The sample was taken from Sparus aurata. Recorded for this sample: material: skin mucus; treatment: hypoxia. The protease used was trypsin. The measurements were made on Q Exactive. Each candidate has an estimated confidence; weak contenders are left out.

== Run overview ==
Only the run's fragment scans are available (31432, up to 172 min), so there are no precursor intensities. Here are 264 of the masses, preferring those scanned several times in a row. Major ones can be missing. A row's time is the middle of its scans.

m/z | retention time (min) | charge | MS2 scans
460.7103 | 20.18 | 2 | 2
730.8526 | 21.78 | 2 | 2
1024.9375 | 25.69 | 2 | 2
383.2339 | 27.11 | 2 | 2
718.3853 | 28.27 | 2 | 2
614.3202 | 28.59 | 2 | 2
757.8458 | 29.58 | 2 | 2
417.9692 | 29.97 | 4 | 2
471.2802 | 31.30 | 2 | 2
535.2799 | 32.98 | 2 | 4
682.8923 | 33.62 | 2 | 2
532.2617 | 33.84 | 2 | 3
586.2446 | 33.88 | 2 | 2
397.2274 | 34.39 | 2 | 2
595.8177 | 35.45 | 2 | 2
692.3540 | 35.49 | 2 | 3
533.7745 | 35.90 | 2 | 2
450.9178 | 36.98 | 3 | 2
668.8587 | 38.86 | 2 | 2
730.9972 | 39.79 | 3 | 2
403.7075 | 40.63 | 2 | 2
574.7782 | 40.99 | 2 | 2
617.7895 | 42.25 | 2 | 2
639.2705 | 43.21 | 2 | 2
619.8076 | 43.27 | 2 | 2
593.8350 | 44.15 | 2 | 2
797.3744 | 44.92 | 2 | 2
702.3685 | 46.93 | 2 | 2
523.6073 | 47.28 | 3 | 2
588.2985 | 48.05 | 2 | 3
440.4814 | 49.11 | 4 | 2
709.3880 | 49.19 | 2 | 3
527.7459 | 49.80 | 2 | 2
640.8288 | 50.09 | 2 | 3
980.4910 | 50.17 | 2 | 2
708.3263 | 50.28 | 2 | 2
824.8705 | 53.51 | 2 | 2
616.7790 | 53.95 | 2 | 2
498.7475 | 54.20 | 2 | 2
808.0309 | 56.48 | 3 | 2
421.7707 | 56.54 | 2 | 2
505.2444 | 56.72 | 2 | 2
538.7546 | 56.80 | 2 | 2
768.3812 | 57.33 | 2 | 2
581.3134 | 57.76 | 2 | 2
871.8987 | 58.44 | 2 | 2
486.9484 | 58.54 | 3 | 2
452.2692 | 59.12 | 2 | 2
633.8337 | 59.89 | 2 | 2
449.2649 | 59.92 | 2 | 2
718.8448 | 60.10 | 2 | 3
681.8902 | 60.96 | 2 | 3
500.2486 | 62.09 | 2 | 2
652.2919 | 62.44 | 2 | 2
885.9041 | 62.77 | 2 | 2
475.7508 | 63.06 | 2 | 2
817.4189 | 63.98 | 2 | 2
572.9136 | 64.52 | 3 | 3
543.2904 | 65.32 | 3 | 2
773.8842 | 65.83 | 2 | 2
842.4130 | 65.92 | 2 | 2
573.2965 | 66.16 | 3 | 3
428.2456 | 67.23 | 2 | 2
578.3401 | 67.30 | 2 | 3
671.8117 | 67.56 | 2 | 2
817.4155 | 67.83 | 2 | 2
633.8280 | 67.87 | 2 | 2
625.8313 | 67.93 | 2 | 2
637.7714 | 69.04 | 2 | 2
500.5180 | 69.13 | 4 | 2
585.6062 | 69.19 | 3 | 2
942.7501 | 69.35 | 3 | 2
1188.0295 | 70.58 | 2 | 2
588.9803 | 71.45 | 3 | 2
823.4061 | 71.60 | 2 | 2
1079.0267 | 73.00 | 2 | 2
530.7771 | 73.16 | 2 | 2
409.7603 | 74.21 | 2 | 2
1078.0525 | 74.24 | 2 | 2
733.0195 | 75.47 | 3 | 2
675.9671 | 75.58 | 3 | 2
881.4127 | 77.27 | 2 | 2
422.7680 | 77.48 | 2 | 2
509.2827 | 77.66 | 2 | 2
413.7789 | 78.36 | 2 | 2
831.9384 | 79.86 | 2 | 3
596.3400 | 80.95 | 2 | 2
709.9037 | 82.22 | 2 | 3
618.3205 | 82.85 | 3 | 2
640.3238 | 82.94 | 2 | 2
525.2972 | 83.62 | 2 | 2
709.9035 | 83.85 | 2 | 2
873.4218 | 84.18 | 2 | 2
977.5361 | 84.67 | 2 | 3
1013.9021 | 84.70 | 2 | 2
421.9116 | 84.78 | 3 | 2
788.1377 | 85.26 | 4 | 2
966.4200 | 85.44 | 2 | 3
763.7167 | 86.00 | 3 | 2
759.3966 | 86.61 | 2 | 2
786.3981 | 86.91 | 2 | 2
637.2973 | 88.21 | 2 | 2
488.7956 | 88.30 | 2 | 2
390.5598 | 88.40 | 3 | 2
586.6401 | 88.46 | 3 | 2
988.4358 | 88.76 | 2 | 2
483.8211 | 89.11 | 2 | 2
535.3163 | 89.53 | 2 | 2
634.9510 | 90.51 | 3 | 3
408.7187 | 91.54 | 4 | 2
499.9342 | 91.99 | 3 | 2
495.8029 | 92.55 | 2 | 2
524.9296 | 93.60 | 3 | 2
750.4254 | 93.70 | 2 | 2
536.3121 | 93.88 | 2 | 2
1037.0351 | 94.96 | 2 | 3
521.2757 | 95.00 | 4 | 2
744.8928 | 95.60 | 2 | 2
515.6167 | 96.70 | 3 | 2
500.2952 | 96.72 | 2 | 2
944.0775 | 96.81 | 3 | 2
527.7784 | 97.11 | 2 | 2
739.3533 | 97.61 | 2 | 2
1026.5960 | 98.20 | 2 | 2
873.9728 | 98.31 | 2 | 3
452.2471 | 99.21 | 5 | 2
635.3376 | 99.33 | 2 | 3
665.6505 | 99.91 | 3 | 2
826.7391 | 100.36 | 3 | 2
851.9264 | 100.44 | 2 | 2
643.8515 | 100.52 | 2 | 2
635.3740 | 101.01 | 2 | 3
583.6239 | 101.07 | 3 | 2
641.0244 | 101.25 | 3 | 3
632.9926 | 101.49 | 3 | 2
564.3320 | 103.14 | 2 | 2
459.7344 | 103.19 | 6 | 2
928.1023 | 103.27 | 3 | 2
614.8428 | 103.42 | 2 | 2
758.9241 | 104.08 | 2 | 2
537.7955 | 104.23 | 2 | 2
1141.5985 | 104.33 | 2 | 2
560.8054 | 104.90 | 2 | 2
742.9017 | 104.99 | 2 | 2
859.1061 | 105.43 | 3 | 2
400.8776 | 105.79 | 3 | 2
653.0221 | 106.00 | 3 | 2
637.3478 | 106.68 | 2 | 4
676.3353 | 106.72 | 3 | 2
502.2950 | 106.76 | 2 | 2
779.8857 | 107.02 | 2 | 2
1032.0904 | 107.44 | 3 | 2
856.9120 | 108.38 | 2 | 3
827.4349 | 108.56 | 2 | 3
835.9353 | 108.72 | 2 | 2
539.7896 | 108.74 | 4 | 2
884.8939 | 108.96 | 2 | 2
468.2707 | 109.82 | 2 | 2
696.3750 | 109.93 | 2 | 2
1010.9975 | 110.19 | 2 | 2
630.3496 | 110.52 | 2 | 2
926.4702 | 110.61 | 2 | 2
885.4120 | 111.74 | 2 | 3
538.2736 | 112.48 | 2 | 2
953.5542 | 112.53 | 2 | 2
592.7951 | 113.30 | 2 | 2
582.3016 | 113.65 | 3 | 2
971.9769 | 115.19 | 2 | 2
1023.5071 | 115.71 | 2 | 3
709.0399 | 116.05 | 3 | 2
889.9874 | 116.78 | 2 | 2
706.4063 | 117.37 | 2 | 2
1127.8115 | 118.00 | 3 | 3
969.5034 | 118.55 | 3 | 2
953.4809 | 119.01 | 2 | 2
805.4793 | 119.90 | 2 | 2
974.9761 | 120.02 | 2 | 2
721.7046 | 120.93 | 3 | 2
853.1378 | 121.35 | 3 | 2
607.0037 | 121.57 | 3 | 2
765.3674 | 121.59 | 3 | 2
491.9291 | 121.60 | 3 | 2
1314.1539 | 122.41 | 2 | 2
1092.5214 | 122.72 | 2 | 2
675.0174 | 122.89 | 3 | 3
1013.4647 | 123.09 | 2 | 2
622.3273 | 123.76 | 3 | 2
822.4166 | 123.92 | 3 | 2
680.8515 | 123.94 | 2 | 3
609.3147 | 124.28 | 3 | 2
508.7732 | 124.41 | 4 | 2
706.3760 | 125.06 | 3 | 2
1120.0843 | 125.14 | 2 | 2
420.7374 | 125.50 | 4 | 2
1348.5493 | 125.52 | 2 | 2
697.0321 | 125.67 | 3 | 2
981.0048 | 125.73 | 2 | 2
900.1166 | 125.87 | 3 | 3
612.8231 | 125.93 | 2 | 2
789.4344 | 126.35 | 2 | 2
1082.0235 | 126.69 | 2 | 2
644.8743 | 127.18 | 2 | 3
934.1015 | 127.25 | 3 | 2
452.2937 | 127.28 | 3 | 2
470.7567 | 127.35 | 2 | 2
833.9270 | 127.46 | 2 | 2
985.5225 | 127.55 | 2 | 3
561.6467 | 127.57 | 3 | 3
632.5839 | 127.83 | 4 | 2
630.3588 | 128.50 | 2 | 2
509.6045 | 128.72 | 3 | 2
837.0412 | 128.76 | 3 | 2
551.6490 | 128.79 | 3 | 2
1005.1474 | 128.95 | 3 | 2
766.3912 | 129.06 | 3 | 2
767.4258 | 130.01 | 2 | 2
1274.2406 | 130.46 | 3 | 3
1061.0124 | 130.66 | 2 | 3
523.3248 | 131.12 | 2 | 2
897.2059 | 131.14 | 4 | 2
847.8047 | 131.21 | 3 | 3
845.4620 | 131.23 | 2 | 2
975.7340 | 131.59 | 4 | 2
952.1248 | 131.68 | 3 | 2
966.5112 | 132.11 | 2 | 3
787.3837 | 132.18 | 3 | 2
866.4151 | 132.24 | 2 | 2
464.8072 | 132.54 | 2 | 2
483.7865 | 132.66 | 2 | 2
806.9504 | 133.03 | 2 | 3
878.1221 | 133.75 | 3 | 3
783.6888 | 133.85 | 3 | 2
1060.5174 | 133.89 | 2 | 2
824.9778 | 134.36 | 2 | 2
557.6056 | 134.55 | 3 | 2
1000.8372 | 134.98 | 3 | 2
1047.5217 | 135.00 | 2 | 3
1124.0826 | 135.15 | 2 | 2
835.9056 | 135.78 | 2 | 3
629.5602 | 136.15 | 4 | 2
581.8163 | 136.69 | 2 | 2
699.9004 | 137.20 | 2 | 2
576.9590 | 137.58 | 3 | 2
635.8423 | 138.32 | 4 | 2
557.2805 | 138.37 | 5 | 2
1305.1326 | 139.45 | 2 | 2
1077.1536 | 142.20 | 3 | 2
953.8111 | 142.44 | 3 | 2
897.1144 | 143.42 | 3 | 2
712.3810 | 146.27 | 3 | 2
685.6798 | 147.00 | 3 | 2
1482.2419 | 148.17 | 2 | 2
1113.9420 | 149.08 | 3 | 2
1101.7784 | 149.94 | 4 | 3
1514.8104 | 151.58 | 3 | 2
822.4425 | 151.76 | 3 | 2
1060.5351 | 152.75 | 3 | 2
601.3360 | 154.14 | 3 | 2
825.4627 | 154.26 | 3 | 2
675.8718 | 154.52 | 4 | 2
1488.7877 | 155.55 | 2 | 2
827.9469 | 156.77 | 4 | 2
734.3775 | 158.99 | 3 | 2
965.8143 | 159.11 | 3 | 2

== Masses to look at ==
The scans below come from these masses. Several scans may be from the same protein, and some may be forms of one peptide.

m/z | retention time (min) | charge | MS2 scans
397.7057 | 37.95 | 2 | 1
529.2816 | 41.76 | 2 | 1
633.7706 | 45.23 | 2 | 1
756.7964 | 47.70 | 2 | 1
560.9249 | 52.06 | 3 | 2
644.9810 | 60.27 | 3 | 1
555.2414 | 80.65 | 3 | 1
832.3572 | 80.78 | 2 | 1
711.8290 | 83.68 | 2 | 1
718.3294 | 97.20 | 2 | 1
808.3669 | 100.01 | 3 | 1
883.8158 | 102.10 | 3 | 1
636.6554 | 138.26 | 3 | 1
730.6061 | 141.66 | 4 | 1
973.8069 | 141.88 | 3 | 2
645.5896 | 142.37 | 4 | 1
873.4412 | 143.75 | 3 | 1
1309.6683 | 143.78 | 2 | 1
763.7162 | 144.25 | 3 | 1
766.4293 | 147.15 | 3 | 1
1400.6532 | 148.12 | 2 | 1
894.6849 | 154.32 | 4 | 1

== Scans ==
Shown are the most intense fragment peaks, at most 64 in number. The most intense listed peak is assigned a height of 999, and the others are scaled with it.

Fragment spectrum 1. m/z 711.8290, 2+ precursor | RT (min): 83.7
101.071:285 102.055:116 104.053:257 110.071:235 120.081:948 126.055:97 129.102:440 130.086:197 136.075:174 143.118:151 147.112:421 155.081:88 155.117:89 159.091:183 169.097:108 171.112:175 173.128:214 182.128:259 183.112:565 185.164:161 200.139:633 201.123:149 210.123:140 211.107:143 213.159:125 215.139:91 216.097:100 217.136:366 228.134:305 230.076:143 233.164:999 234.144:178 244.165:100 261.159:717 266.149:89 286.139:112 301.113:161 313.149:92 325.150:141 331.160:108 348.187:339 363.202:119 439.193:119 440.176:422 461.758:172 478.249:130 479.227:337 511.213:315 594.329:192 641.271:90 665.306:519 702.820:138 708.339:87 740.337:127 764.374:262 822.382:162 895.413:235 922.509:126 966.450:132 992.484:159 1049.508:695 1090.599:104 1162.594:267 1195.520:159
Fragment matches:
147.112 → y1
234.144 → y2
348.187 → y3
479.227 → y4
665.306 → y5
764.374 → y6
895.413 → y7
966.450 → y8
1195.520 → y10
228.134 → b2
129.102 → y1-H2O
130.086 → y1-NH3
331.160 → y3-NH3
210.123 → b2-H2O
211.107 → b2-NH3
325.150 → b3-NH3
439.193 → b4-H2O
440.176 → b4-NH3
511.213 → b5-NH3
641.271 → b6-H2O
740.337 → b7-H2O
101.071 → a1
200.139 → a2
702.820 → precursor-H2O 2+
301.113 → int. NDA
104.053 → Imm-M
159.091 → Imm-W
Suggested sequence: QVNDAMVWMNSK 0.99
From: Heat shock protein 4a (HSPA4, A0A671TS23)

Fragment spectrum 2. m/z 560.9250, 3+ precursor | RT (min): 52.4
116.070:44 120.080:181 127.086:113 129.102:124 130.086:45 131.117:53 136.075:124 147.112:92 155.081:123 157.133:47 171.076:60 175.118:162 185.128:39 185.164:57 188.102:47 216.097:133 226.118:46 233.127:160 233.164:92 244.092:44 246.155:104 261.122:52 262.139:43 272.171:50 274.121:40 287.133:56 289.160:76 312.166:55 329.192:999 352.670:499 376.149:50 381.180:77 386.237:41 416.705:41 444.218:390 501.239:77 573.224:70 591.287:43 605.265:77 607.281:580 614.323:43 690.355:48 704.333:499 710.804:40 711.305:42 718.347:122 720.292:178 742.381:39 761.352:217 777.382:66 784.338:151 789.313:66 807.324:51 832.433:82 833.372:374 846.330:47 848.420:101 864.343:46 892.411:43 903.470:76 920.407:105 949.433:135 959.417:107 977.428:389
Fragment matches:
175.118 → y1
272.171 → y2
329.192 → y3
444.218 → y4
607.281 → y5
704.333 → y6
352.670 → y6 2+
761.352 → y7
381.180 → y7 2+
710.804 → y13 2+
784.338 → y14 2+
718.347 → b6
833.372 → b7
920.407 → b8
977.428 → b9
312.166 → y3-NH3
959.417 → b9-H2O
233.164 → a2
690.355 → a6
892.411 → a8
949.433 → a9
127.086 → int. GP-CO
155.081 → int. GP
233.127 → int. PY-CO
261.122 → int. PY
376.149 → int. PYD
120.080 → Imm-F
136.075 → Imm-Y
711.305 → y13 2+ 13C
Suggested sequence: IFRDGEDSGPYDGPR 0.99
From: Protein disulfide-isomerase (PDIA3, A0A671XUZ4)

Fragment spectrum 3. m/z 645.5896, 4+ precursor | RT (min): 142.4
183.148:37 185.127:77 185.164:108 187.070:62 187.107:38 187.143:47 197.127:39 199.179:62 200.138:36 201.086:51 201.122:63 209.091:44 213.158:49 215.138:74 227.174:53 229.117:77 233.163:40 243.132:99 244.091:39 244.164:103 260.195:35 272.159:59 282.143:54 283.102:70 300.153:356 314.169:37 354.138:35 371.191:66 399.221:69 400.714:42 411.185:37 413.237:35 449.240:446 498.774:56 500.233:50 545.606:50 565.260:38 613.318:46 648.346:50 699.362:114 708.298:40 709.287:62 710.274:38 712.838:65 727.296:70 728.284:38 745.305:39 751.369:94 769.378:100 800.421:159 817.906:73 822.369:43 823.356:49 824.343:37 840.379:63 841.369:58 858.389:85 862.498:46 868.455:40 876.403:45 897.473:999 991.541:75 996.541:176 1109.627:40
Fragment matches:
800.421 → y7
400.714 → y7 2+
897.473 → y8
449.240 → y8 2+
996.541 → y9
498.774 → y9 2+
1109.627 → y10
648.346 → y12 2+
187.070 → b2
745.305 → b8
858.389 → b9
283.102 → b3-H2O
354.138 → b4-H2O
727.296 → b8-H2O
728.284 → b8-NH3
840.379 → b9-H2O
841.369 → b9-NH3
185.127 → int. AL
185.164 → int. IV-CO
187.143 → int. TL-CO
197.127 → int. VP
199.179 → int. LL-CO
201.086 → int. EA
201.122 → int. LD-CO
213.158 → int. IV
215.138 → int. TL
227.174 → int. LL
229.117 → int. LD
243.132 → int. LE
282.143 → int. PPS
300.153 → int. ALD
314.169 → int. LEA
371.191 → int. ALDA
399.221 → int. DAIV
413.237 → int. LDAI
Suggested sequence: EGNANGTTLLEALDAIVPPSRPTDK 0.90
From: Elongation factor 1-alpha (LOC115578802, A0A671YVJ2)

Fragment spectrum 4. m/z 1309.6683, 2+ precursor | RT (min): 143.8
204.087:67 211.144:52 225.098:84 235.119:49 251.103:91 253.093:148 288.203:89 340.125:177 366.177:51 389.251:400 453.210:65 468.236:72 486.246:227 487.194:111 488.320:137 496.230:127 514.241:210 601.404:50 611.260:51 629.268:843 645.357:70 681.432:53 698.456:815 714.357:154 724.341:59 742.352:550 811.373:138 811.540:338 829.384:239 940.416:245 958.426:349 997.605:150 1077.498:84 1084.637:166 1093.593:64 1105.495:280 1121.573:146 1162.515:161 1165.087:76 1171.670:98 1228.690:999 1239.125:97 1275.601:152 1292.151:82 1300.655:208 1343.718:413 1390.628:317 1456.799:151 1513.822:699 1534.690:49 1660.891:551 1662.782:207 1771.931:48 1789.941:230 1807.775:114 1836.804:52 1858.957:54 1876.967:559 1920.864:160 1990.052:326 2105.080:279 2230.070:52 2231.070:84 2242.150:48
Fragment matches:
288.203 → y2
389.251 → y3
488.320 → y4
601.404 → y5
698.456 → y6
811.540 → y7
997.605 → y9
1084.637 → y10
1171.670 → y11
1228.690 → y12
1343.718 → y13
1456.799 → y14
1513.822 → y15
1660.891 → y16
1789.941 → y17
1876.967 → y18
1990.052 → y19
2105.080 → y20
2242.150 → y21
1121.573 → y21 2+
1165.087 → y22 2+
514.241 → b5
629.268 → b6
742.352 → b7
829.384 → b8
958.426 → b9
1105.495 → b10
1162.515 → b11
1275.601 → b12
1390.628 → b13
1534.690 → b15
1807.775 → b18
1920.864 → b19
2230.070 → b22
681.432 → y6-NH3
1771.931 → y17-H2O
1858.957 → y18-H2O
496.230 → b5-H2O
611.260 → b6-H2O
940.416 → b9-H2O
486.246 → a5
714.357 → a7
1077.498 → a10
1300.655 → precursor-H2O 2+
211.144 → int. LP
225.098 → int. SH
253.093 → int. HD
340.125 → int. SHD
366.177 → int. HDL
453.210 → int. SHDL
487.194 → int. FSHD
2231.070 → b22 13C
Suggested sequence: AAFSHDLSEFGLDGSSGELPLVTIR 0.90
From: Protein disulfide-isomerase (PDIA3, A0A671XUZ4)

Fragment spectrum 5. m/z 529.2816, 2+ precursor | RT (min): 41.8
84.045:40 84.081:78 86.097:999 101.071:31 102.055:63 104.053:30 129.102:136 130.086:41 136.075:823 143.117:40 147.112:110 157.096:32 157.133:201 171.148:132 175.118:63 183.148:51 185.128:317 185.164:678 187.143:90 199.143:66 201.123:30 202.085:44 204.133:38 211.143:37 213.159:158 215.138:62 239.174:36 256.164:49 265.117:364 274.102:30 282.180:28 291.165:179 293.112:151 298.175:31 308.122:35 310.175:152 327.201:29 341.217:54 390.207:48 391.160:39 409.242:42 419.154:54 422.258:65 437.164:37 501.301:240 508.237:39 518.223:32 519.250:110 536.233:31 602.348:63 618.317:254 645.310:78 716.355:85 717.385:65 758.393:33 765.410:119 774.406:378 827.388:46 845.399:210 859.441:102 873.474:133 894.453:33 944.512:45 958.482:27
Fragment matches:
147.112 → y1
310.175 → y2
409.242 → y3
716.355 → y6
845.399 → y7
958.482 → y8
213.159 → b2
129.102 → y1-H2O
130.086 → y1-NH3
827.388 → y7-H2O
185.164 → a2
274.102 → int. EGS
308.122 → int. GSY
437.164 → int. EGSY
84.045 → Imm-E-H2O
84.081 → Imm-K-NH3
86.097 → Imm-L/I
102.055 → Imm-E
136.075 → Imm-Y
Suggested sequence: VIEGSYVYK 0.99
From: Rab GDP dissociation inhibitor (GDI2, A0A671WSN2)
Probably co-isolated: LAVGVVEQSR, 2+, precursor 529.30. Ions: y1 175.118, b2 185.128, b4 341.217, y3 390.207, y4 519.250, y5 618.317, y6 717.385, y7 774.406, y8 873.474, y9 944.512

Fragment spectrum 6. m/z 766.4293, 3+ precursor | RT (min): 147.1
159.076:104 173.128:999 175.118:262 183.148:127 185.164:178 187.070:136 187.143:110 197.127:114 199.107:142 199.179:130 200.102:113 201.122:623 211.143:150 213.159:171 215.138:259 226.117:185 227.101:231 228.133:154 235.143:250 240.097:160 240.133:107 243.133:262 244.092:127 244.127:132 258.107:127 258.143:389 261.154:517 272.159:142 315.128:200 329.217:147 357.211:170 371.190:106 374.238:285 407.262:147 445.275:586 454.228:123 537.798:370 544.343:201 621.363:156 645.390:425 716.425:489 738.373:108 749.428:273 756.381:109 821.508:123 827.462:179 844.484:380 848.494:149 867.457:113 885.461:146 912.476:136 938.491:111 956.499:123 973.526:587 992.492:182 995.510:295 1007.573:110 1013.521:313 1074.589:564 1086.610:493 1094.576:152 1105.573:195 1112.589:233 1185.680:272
Fragment matches:
261.154 → y2
374.238 → y3
445.275 → y4
544.343 → y5
645.390 → y6
716.425 → y7
844.484 → y8
973.526 → y9
1086.610 → y10
1185.680 → y11
201.122 → b2
258.143 → b3
357.211 → b4
885.461 → b9
956.499 → b10
1013.521 → b11
1112.589 → b12
244.127 → y2-NH3
827.462 → y8-NH3
240.133 → b3-H2O
867.457 → b9-H2O
938.491 → b10-H2O
995.510 → b11-H2O
1094.576 → b12-H2O
173.128 → a2
329.217 → a4
185.164 → int. VL-CO
187.143 → int. TI-CO
197.127 → int. TI-H2O
200.102 → int. QA
213.159 → int. VL
215.138 → int. TI
228.133 → int. LN
240.097 → int. EQ-H2O
243.133 → int. LE
244.092 → int. DQ
258.107 → int. EQ
272.159 → int. ATV
315.128 → int. DQA
371.190 → int. LEQ
Suggested sequence: TVGVTIDQAAGVVLEQATVALNK 0.99
From: Atlastin 3 (ATL3, A0A671UIP9)

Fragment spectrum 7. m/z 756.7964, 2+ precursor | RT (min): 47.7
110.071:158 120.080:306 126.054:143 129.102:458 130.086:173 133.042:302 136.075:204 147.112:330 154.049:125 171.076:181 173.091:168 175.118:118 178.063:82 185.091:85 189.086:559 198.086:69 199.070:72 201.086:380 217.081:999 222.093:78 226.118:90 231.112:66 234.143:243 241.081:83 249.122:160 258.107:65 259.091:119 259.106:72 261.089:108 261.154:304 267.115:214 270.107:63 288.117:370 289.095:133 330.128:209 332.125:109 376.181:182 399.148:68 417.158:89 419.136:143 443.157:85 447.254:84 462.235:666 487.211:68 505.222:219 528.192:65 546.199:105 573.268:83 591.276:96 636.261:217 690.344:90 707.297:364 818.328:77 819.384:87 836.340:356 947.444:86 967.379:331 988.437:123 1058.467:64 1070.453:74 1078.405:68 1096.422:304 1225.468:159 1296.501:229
Fragment matches:
147.112 → y1
261.154 → y2
376.181 → y3
505.222 → y4
636.261 → y5
707.297 → y6
836.340 → y7
967.379 → y8
1096.422 → y9
1225.468 → y10
1296.501 → y11
217.081 → b2
288.117 → b3
417.158 → b4
546.199 → b5
129.102 → y1-H2O
130.086 → y1-NH3
487.211 → y4-H2O
818.328 → y7-H2O
1078.405 → y9-H2O
199.070 → b2-H2O
270.107 → b3-H2O
399.148 → b4-H2O
528.192 → b5-H2O
189.086 → a2
173.091 → int. EA-CO
201.086 → int. EA
241.081 → int. EE-H2O
259.091 → int. EE
261.089 → int. EM
330.128 → int. EAE
332.125 → int. MEA
Suggested sequence: SEAEEMEAMEDNK 0.99
From: Heat shock protein 4a (HSPA4, A0A671TS23)
Probably co-isolated: EFC(cam)QQEVEPMSK, 2+, precursor 756.33. Ions: y2 234.143, y4 462.235, y5 591.276, y6 690.344, y7 819.384, y8 947.444

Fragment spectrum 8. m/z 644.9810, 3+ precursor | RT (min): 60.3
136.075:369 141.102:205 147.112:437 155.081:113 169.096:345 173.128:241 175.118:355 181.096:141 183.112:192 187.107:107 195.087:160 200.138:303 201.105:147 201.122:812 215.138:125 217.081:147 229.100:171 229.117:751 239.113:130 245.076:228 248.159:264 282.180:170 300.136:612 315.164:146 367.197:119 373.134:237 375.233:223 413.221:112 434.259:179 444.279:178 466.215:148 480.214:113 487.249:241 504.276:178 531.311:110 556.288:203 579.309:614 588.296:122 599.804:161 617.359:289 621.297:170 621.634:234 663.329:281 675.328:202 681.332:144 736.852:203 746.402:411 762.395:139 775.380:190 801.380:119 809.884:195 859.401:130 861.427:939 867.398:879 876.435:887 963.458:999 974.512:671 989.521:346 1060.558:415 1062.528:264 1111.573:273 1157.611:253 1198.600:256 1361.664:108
Fragment matches:
175.118 → y1
375.233 → y3
504.276 → y4
617.359 → y5
746.402 → y6
861.427 → y7
974.512 → y8
1111.573 → y9
556.288 → y9 2+
1198.600 → y10
599.804 → y10 2+
1361.664 → y11
681.332 → y11 2+
809.884 → y13 2+
867.398 → y14 2+
621.297 → y15 3+
200.138 → b2
315.164 → b3
480.214 → b8 2+
487.249 → y4-NH3
736.852 → y12-NH3 2+
801.380 → y13-NH3 2+
183.112 → b2-NH3
373.134 → int. DEQ
136.075 → Imm-Y
621.634 → y15 3+ 13C
Suggested sequence: AKDEQYSHLDELEVTR 0.99
From: Heat shock protein 4a (HSPA4, A0A671TS23)

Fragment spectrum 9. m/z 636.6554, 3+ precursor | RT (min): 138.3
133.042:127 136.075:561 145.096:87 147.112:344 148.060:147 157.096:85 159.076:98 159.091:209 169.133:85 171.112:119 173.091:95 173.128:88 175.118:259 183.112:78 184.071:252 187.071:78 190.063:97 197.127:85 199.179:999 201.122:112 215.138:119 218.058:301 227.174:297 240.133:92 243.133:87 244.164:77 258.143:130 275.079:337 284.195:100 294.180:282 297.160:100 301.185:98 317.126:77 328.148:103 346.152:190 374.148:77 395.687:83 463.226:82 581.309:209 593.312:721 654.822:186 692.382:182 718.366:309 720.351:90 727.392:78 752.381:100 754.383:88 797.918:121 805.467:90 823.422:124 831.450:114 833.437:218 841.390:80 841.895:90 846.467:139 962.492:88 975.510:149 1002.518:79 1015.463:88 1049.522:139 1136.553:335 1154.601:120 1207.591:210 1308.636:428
Fragment matches:
147.112 → y1
294.180 → y2
197.127 → y3 2+
581.309 → y5
718.366 → y6
831.450 → y7
962.492 → y8
1049.522 → y9
1136.553 → y10
1207.591 → y11
1308.636 → y12
654.822 → y12 2+
841.390 → y16 2+
227.174 → b2
284.195 → b3
754.383 → b8-H2O
199.179 → a2
240.133 → int. GVT-H2O
258.143 → int. GVT
275.079 → int. GC(cam)G
317.126 → int. C(cam)GV
374.148 → int. GC(cam)GV
133.042 → Imm-C(cam)
841.895 → y16 2+ 13C
Suggested sequence: ILGC(cam)GVTASSMLHGMVFK 0.99
From: T-complex protein 1 subunit theta (CCT8, A0A671WRU4)
Probably co-isolated: IKLEGYELPTELPDHLVPPSHR, 4+, precursor 635.84. Ions: y1 175.118, y5 593.312, y6 692.382, y7 805.467, b7 833.437, y10 1154.601

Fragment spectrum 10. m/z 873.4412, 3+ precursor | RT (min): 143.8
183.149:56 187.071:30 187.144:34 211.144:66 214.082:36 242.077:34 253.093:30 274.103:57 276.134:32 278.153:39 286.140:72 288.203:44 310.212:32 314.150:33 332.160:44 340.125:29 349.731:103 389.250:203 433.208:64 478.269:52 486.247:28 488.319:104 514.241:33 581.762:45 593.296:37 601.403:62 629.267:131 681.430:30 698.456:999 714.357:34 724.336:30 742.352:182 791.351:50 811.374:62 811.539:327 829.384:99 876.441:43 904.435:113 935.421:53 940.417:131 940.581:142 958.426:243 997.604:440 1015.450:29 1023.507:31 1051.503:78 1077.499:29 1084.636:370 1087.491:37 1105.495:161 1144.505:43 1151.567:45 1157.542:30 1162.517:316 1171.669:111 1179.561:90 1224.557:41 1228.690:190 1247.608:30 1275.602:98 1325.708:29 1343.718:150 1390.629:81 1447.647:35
Same neutral mass as scan 4, in a different charge state and at about the same time. The peaks in common include scan 4's y5, y6, y7, y9, y10, y11, y12 and y13.
Fragment matches:
288.203 → y2
389.250 → y3
488.319 → y4
601.403 → y5
698.456 → y6
349.731 → y6 2+
811.539 → y7
940.581 → y8
997.604 → y9
1084.636 → y10
1171.669 → y11
1228.690 → y12
1343.718 → y13
514.241 → b5
629.267 → b6
742.352 → b7
829.384 → b8
958.426 → b9
1105.495 → b10
1162.517 → b11
581.762 → b11 2+
1275.602 → b12
1390.629 → b13
1447.647 → b14
681.430 → y6-NH3
1325.708 → y13-H2O
940.417 → b9-H2O
1087.491 → b10-H2O
1144.505 → b11-H2O
486.247 → a5
714.357 → a7
1077.499 → a10
1247.608 → a12
183.149 → int. LP-CO
187.071 → int. GE
211.144 → int. LP
253.093 → int. HD
274.103 → int. SGE
286.140 → int. GLD
310.212 → int. PLV
340.125 → int. SHD
433.208 → int. FGLD
Suggested sequence: AAFSHDLSEFGLDGSSGELPLVTIR 0.99
From: Protein disulfide-isomerase (PDIA3, A0A671XUZ4)
Probably co-isolated: FRC(cam)PETLFQPSFIGMESAGIHETTYNSIMK, 4+, precursor 873.67. Ions: y2 278.153, y4 478.269, b6 791.351, b7 904.435, b8 1051.503, b9 1179.561

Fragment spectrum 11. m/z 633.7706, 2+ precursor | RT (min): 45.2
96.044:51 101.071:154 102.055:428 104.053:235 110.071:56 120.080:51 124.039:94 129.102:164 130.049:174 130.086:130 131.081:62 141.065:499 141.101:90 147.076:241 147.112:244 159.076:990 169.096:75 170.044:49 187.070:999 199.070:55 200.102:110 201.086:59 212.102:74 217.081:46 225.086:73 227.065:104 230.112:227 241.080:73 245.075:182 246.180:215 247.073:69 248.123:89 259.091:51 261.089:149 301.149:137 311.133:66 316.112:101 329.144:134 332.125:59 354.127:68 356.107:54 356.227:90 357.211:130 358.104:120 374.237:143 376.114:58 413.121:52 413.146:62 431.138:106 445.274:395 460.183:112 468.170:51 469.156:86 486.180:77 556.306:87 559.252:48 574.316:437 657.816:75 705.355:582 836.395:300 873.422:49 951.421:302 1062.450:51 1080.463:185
Fragment matches:
147.112 → y1
246.180 → y2
374.237 → y3
445.274 → y4
574.316 → y5
705.355 → y6
836.395 → y7
951.421 → y8
1080.463 → y9
187.070 → b2
316.112 → b3
431.138 → b4
129.102 → y1-H2O
130.086 → y1-NH3
356.227 → y3-H2O
357.211 → y3-NH3
556.306 → y5-H2O
1062.450 → y9-H2O
159.076 → a2
200.102 → int. AQ
201.086 → int. EA
217.081 → int. ED-CO
227.065 → int. ED-H2O
241.080 → int. EE-H2O
245.075 → int. ED
247.073 → int. DM
259.091 → int. EE
261.089 → int. ME
311.133 → int. EAQ-H2O
329.144 → int. EAQ
332.125 → int. MEA
358.104 → int. EDM-H2O
376.114 → int. EDM
460.183 → int. MEAQ
101.071 → Imm-Q
102.055 → Imm-E
104.053 → Imm-M
Suggested sequence: GEEDMMEAQVK 0.99
From: T-complex protein 1 subunit theta (CCT8, A0A671WRU4)

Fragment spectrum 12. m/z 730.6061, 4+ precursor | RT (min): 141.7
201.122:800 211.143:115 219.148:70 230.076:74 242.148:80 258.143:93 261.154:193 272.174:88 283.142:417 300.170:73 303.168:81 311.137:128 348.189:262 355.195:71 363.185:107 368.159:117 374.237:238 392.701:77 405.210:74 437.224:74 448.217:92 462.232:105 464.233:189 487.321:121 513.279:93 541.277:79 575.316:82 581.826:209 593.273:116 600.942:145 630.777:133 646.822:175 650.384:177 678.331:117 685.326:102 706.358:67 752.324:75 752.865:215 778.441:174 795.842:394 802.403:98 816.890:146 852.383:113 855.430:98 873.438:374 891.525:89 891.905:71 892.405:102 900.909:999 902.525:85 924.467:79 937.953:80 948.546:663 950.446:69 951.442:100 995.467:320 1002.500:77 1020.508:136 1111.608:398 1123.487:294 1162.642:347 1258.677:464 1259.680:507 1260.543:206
Fragment matches:
363.185 → y3
464.233 → y4
593.273 → y5
706.358 → y6
951.442 → y8
1123.487 → y10
1260.543 → y11
630.777 → y11 2+
752.324 → y13 2+
795.842 → y14 2+
852.383 → y15 2+
900.909 → y16 2+
600.942 → y16 3+
950.446 → y17 2+
448.217 → b4
802.403 → b8
873.438 → b9
1020.508 → b10
258.143 → y2-H2O
891.905 → y16-H2O 2+
892.405 → y16-NH3 2+
685.326 → b7-H2O
855.430 → b9-H2O
1002.500 → b10-H2O
355.195 → int. PASV
405.210 → int. SVAF
541.277 → int. PISGW
678.331 → int. PISGWH
Suggested sequence: IGYNPASVAFVPISGWHGDNMLETSEK 0.99
From: Elongation factor 1-alpha (LOC115578802, A0A671YVJ2)

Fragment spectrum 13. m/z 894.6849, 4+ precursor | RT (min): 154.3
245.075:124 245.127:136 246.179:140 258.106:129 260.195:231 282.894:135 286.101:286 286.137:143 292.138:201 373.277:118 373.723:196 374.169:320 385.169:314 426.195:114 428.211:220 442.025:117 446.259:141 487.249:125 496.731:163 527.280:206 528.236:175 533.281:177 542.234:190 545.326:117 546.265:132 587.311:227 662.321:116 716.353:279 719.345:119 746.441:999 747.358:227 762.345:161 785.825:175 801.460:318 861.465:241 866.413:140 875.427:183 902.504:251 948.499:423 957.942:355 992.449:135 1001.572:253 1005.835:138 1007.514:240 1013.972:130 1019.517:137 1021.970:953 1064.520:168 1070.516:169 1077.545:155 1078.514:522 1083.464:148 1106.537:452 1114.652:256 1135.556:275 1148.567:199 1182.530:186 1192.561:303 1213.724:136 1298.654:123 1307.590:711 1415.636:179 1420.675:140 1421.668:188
Fragment matches:
260.195 → y2
373.277 → y3
746.441 → y6
373.723 → y6 2+
861.465 → y7
948.499 → y8
1077.545 → y9
1192.561 → y10
1307.590 → y11
1420.675 → y12
292.138 → b3
533.281 → b5
662.321 → b6
719.345 → b7
866.413 → b8
1083.464 → b10
542.234 → b10 2+
1182.530 → b11
957.942 → b17 2+
1021.970 → b18 2+
1078.514 → b19 2+
1415.636 → b25 2+
245.075 → int. DE
245.127 → int. PF
258.106 → int. QE
374.169 → int. PFE
428.211 → int. LQEG
487.249 → int. PFEI
1421.668 → y12 13C
Suggested sequence: PGHLQEGFGC(cam)VVTNRFDQLLDDESDPFEILK 0.99
From: SERPINE1 mRNA binding protein 1b (serbp1b, A0A671UR89)

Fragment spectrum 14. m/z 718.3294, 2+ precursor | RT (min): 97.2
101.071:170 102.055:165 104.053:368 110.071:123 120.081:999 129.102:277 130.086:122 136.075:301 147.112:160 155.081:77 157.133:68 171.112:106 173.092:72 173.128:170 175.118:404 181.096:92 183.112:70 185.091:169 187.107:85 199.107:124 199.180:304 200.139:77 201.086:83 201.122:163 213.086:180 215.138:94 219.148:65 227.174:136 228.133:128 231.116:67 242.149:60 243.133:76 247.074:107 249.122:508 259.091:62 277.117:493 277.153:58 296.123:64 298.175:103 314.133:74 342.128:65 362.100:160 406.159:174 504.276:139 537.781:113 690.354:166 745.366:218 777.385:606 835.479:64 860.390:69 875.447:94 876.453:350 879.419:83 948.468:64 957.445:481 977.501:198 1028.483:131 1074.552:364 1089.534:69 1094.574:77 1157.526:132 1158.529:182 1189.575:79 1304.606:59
Fragment matches:
175.118 → y1
504.276 → y4
690.354 → y5
777.385 → y6
876.453 → y7
977.501 → y8
1074.552 → y9
537.781 → y9 2+
1189.575 → y10
1304.606 → y11
247.074 → b2
362.100 → b3
296.123 → int. DPT-H2O
298.175 → int. PTV
314.133 → int. DPT
102.055 → Imm-E
104.053 → Imm-M
Suggested sequence: MDDPTVSWSLER 0.99
From: G1 to S phase transition 1, like (gspt1l, A0A671V5N6)

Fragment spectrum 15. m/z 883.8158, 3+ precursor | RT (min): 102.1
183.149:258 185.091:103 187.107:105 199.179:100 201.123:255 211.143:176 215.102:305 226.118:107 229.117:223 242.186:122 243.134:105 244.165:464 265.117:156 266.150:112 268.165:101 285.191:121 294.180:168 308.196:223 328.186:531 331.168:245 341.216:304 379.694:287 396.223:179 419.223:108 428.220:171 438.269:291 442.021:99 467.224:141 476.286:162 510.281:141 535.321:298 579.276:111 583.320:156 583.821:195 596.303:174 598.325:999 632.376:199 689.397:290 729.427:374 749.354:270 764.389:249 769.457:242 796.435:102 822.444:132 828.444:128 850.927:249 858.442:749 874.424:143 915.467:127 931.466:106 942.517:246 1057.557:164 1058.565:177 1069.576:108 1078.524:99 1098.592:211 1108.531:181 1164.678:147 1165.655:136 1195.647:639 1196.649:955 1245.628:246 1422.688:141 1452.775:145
Fragment matches:
244.165 → y2
341.216 → y3
438.269 → y4
535.321 → y5
268.165 → y5 2+
632.376 → y6
729.427 → y7
1098.592 → y11
1195.647 → y12
598.325 → y12 2+
942.517 → y19 2+
596.303 → b6
764.389 → b8
1057.557 → b11
1452.775 → b15
579.276 → b6-NH3
266.150 → int. PAP
294.180 → int. PPV
308.196 → int. PPL
396.223 → int. PLGQ
467.224 → int. PPASN
476.286 → int. PPLPA
583.320 → int. PPPPPP
1058.565 → b11 13C
1196.649 → y12 13C
Suggested sequence: SSNPPLPAPPVPLGQPPASNPPPPPPK as its M+2 isotope 0.90
From: Cyclin-K (CCNK, A0A671V1P5)

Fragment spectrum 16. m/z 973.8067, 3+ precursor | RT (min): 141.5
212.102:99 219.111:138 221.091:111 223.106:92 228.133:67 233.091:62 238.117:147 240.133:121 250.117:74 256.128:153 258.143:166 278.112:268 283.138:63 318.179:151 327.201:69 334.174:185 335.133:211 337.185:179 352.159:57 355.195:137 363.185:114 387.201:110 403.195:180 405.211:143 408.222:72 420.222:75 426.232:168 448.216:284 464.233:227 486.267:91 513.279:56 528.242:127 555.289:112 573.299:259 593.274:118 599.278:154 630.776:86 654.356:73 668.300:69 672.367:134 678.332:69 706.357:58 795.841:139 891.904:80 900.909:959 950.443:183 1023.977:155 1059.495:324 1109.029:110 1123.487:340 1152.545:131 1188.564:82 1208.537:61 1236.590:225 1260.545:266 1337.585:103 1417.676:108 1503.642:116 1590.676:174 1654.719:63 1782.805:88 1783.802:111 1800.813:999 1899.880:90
The same neutral mass as scan 12, in a different charge state and at about the same time. Shared peaks include that scan's y5, y6, y10, y11, y11 2+, y14 2+, y16 2+ and y17 2+.
Fragment matches:
363.185 → y3
464.233 → y4
593.274 → y5
706.357 → y6
1123.487 → y10
1260.545 → y11
630.776 → y11 2+
1503.642 → y13
1590.676 → y14
795.841 → y14 2+
1800.813 → y16
900.909 → y16 2+
1899.880 → y17
950.443 → y17 2+
1023.977 → y18 2+
1059.495 → y19 2+
1109.029 → y20 2+
1152.545 → y21 2+
1236.590 → y23 2+
334.174 → b3
448.216 → b4
258.143 → y2-H2O
1782.805 → y16-H2O
891.904 → y16-H2O 2+
528.242 → b5-NH3
599.278 → b6-NH3
420.222 → a4
212.102 → int. NP
219.111 → int. AF
221.091 → int. GY
238.117 → int. PAS-H2O
250.117 → int. YN-CO
256.128 → int. PAS
278.112 → int. YN
283.138 → int. NPA
318.179 → int. VAF
335.133 → int. GYN
355.195 → int. PASV
405.211 → int. SVAF
426.232 → int. PASVA
573.299 → int. PASVAF
678.332 → int. PISGWH
1783.802 → y16-H2O 13C
Suggested sequence: IGYNPASVAFVPISGWHGDNMLETSEK 0.99
From: Elongation factor 1-alpha (LOC115578802, A0A671YVJ2)

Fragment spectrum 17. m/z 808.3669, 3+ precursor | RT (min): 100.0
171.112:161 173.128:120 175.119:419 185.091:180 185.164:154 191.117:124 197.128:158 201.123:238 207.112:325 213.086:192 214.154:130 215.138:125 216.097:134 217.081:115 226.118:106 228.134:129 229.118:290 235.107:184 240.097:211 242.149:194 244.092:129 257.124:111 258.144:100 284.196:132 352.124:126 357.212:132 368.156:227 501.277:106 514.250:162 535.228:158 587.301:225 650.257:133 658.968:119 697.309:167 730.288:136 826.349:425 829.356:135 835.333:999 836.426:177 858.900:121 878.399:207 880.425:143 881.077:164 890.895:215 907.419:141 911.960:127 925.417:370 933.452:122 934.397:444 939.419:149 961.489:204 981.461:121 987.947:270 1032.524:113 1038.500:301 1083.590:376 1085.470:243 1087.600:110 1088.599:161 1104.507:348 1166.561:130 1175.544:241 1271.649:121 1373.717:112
Fragment matches:
175.119 → y1
535.228 → y4
650.257 → y5
835.333 → y7
934.397 → y8
1104.507 → y10
1175.544 → y11
730.288 → b7
829.356 → b8
1085.470 → b10
228.134 → a3
242.149 → int. AGL
Suggested sequence: GPTDETEVQQYAGLVGQDC(cam)AER 0.90
From: Arginyl-tRNA--protein transferase 1 (ATE1, A0A671WXU5)

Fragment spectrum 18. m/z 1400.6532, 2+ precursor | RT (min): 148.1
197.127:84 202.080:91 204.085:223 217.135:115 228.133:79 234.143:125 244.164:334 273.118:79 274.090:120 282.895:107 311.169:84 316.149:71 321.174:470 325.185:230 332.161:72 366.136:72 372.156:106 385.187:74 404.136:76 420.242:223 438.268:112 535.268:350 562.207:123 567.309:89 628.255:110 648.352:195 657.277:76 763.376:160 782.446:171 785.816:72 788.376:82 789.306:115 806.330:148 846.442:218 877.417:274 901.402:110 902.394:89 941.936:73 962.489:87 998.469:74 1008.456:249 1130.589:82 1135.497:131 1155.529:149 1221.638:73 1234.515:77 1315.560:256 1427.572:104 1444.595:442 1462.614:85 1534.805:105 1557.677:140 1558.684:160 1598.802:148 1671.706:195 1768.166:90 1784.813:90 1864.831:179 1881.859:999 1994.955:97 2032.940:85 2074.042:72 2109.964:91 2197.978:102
Fragment matches:
234.143 → y2
321.174 → y3
420.242 → y4
535.268 → y5
648.352 → y6
763.376 → y7
877.417 → y8
1008.456 → y9
1155.529 → y10
1315.560 → y11
1444.595 → y12
1557.677 → y13
1671.706 → y14
1784.813 → y15
1881.859 → y16
1994.955 → y17
2109.964 → y18
332.161 → b3
806.330 → b8
1427.572 → y12-NH3
1864.831 → y16-NH3
385.187 → b4-H2O
789.306 → b8-NH3
901.402 → b9-H2O
902.394 → b9-NH3
217.135 → a2
202.080 → int. NS
228.133 → int. LN
273.118 → int. SAN
316.149 → int. SDL
325.185 → int. PLN
404.136 → int. NSSD
438.268 → int. LPLN
567.309 → int. PLNIE
1558.684 → y13 13C
Suggested sequence: LMSANSSDLPLNIEC(cam)FMNDIDVSSK 0.90
From: Heat shock protein 4a (HSPA4, A0A671TS23)

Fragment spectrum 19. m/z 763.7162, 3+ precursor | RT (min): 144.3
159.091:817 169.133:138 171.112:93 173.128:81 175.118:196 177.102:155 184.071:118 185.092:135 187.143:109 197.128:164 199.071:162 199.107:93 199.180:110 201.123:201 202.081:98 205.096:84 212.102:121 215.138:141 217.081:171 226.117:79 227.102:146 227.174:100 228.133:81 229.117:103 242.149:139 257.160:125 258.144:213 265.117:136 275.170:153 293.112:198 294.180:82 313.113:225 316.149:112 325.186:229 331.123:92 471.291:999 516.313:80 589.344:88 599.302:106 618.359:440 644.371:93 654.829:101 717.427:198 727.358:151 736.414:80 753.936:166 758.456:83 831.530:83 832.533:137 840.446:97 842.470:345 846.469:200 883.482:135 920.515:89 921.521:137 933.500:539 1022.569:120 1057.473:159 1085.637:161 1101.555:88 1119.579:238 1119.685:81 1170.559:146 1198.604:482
Fragment matches:
275.170 → y2
471.291 → y4
618.359 → y5
717.427 → y6
846.469 → y7
933.500 → y8
1119.579 → y9
202.081 → b3
331.123 → b4
1057.473 → b11
1170.559 → b12
257.160 → y2-H2O
258.144 → y2-NH3
184.071 → b3-H2O
313.113 → b4-H2O
169.133 → int. PV-CO
171.112 → int. GI
197.128 → int. PV
199.071 → int. SE-H2O
199.107 → int. EP-CO
201.123 → int. EV-CO
217.081 → int. SE
227.102 → int. EP
228.133 → int. VQ
229.117 → int. EV
242.149 → int. IQ
316.149 → int. SEV
325.186 → int. PVQ
599.302 → int. PETTGI
159.091 → Imm-W
Suggested sequence: GGSEPETTGIQLWSEVFPVQK 0.99
From: Atlastin 3 (ATL3, A0A671UIP9)

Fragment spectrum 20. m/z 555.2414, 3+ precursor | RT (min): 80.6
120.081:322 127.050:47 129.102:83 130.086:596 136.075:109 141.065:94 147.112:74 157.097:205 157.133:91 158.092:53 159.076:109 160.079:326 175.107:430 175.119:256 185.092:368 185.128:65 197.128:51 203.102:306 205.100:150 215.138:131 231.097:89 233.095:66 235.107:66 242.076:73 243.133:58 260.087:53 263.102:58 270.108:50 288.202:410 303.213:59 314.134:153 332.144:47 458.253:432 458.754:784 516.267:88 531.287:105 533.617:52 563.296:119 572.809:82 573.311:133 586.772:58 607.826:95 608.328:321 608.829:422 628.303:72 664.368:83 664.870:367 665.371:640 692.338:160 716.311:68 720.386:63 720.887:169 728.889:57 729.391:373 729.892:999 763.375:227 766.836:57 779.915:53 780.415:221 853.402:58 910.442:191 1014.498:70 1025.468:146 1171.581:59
Fragment matches:
147.112 → y1
303.213 → y2
563.296 → y4
692.338 → y5
763.375 → y6
910.442 → y7
1025.468 → y8
586.772 → y9 2+
716.311 → y12 2+
766.836 → y13 2+
233.095 → b2
129.102 → y1-H2O
130.086 → y1-NH3
205.100 → a2
120.081 → Imm-F
Suggested sequence: MTGSDFDFAEMERK 0.99
From: Rab GDP dissociation inhibitor (GDI2, A0A671WSN2)

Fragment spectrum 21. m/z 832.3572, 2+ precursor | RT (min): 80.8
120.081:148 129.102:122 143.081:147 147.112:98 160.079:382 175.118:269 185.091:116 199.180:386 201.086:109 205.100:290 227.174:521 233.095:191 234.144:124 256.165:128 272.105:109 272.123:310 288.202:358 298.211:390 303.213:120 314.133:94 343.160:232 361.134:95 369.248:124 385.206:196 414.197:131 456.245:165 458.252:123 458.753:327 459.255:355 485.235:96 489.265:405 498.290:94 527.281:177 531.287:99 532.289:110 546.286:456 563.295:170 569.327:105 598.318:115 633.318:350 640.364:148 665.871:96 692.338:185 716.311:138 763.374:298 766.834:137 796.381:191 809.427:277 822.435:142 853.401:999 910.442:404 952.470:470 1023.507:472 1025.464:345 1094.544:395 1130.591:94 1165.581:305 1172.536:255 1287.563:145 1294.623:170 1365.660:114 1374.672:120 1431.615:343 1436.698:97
Same neutral mass as scan 20, at another charge and at about the same time. Recurring here: scan 20's y2, y4, y5, y6, y7, y8, y12 2+ and y13 2+.
Fragment matches:
147.112 → y1
303.213 → y2
563.295 → y4
692.338 → y5
763.374 → y6
910.442 → y7
1025.464 → y8
1172.536 → y9
1287.563 → y10
1431.615 → y12
716.311 → y12 2+
766.834 → y13 2+
233.095 → b2
129.102 → y1-H2O
272.105 → b3-H2O
205.100 → a2
361.134 → int. TGSD
120.081 → Imm-F
Suggested sequence: MTGSDFDFAEMERK 0.99
From: Rab GDP dissociation inhibitor (GDI2, A0A671WSN2)

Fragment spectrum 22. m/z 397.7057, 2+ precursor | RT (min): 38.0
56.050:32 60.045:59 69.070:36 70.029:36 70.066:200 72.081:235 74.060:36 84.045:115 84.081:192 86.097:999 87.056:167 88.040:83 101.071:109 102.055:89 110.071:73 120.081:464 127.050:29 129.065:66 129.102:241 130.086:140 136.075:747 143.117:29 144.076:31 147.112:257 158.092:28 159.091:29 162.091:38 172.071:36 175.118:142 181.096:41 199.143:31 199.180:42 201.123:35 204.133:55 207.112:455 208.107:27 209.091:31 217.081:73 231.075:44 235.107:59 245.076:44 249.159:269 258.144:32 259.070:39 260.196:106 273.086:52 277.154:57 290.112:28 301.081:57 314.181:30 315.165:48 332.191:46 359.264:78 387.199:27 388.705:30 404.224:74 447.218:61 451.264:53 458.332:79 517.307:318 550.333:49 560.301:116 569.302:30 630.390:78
Fragment matches:
147.112 → y1
204.133 → y2
332.191 → y3
447.218 → y4
560.301 → y5
235.107 → b2
129.102 → y1-H2O
130.086 → y1-NH3
314.181 → y3-H2O
315.165 → y3-NH3
60.045 → a1
207.112 → a2
84.045 → Imm-Q-NH3
84.081 → Imm-K-NH3
86.097 → Imm-L/I
88.040 → Imm-D
101.071 → Imm-Q
120.081 → Imm-F
Suggested sequence: SFLDQGK 0.99
From: Protein disulfide-isomerase (PDIA3, A0A671XUZ4)

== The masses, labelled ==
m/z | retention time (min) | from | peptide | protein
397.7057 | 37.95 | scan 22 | SFLDQGK | PDIA3
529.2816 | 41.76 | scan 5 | VIEGSYVYK | GDI2
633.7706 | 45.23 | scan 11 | GEEDMMEAQVK | CCT8
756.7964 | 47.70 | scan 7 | SEAEEMEAMEDNK | HSPA4
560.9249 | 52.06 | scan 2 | IFRDGEDSGPYDGPR | PDIA3
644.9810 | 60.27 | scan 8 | AKDEQYSHLDELEVTR | HSPA4
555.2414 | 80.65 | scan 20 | MTGSDFDFAEMERK | GDI2
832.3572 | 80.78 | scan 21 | MTGSDFDFAEMERK | GDI2
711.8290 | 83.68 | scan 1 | QVNDAMVWMNSK | HSPA4
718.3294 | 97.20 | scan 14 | MDDPTVSWSLER | gspt1l
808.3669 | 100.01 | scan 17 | GPTDETEVQQYAGLVGQDC(cam)AER | ATE1
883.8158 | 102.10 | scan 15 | SSNPPLPAPPVPLGQPPASNPPPPPPK as its M+2 isotope | CCNK
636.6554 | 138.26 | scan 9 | ILGC(cam)GVTASSMLHGMVFK | CCT8
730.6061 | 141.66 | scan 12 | IGYNPASVAFVPISGWHGDNMLETSEK | Elongation factor 1-alpha (A0A671YVJ2)
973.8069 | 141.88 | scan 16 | IGYNPASVAFVPISGWHGDNMLETSEK | Elongation factor 1-alpha (A0A671YVJ2)
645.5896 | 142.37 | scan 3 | EGNANGTTLLEALDAIVPPSRPTDK | Elongation factor 1-alpha (A0A671YVJ2)
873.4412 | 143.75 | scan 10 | AAFSHDLSEFGLDGSSGELPLVTIR | PDIA3
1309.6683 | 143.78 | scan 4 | AAFSHDLSEFGLDGSSGELPLVTIR | PDIA3
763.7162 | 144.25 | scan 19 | GGSEPETTGIQLWSEVFPVQK | ATL3
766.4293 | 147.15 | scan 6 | TVGVTIDQAAGVVLEQATVALNK | ATL3
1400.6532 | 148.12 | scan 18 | LMSANSSDLPLNIEC(cam)FMNDIDVSSK | HSPA4
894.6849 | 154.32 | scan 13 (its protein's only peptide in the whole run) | PGHLQEGFGC(cam)VVTNRFDQLLDDESDPFEILK | serbp1b (rests on one peptide)

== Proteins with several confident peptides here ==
- Scans 1, 7, 8 and 18: 4 peptides of Heat shock protein 4a (HSPA4, A0A671TS23). These scans cover residues 276-300, 542-554, 716-731 and 735-746 of its 837 residues.
- Scans 2, 4, 10 and 22: 3 peptides of Protein disulfide-isomerase (PDIA3, A0A671XUZ4). These scans cover residues 98-112, 282-288 and 298-322 of its 504 residues.
- Scans 3, 12 and 16: 2 peptides of Elongation factor 1-alpha (LOC115578802, A0A671YVJ2). These scans cover residues 181-207 and 220-244 of its 462 residues.
- Scans 5, 20 and 21: 2 peptides of Rab GDP dissociation inhibitor (GDI2, A0A671WSN2). These scans cover residues 104-112 and 424-437 of its 446 residues.
- Scans 6 and 19: 2 peptides of Atlastin 3 (ATL3, A0A671UIP9). These scans cover residues 88-108 and 476-498 of its 511 residues.
- Scans 9 and 11: 2 peptides of T-complex protein 1 subunit theta (CCT8, A0A671WRU4). These scans cover residues 207-224 and 271-281 of its 557 residues.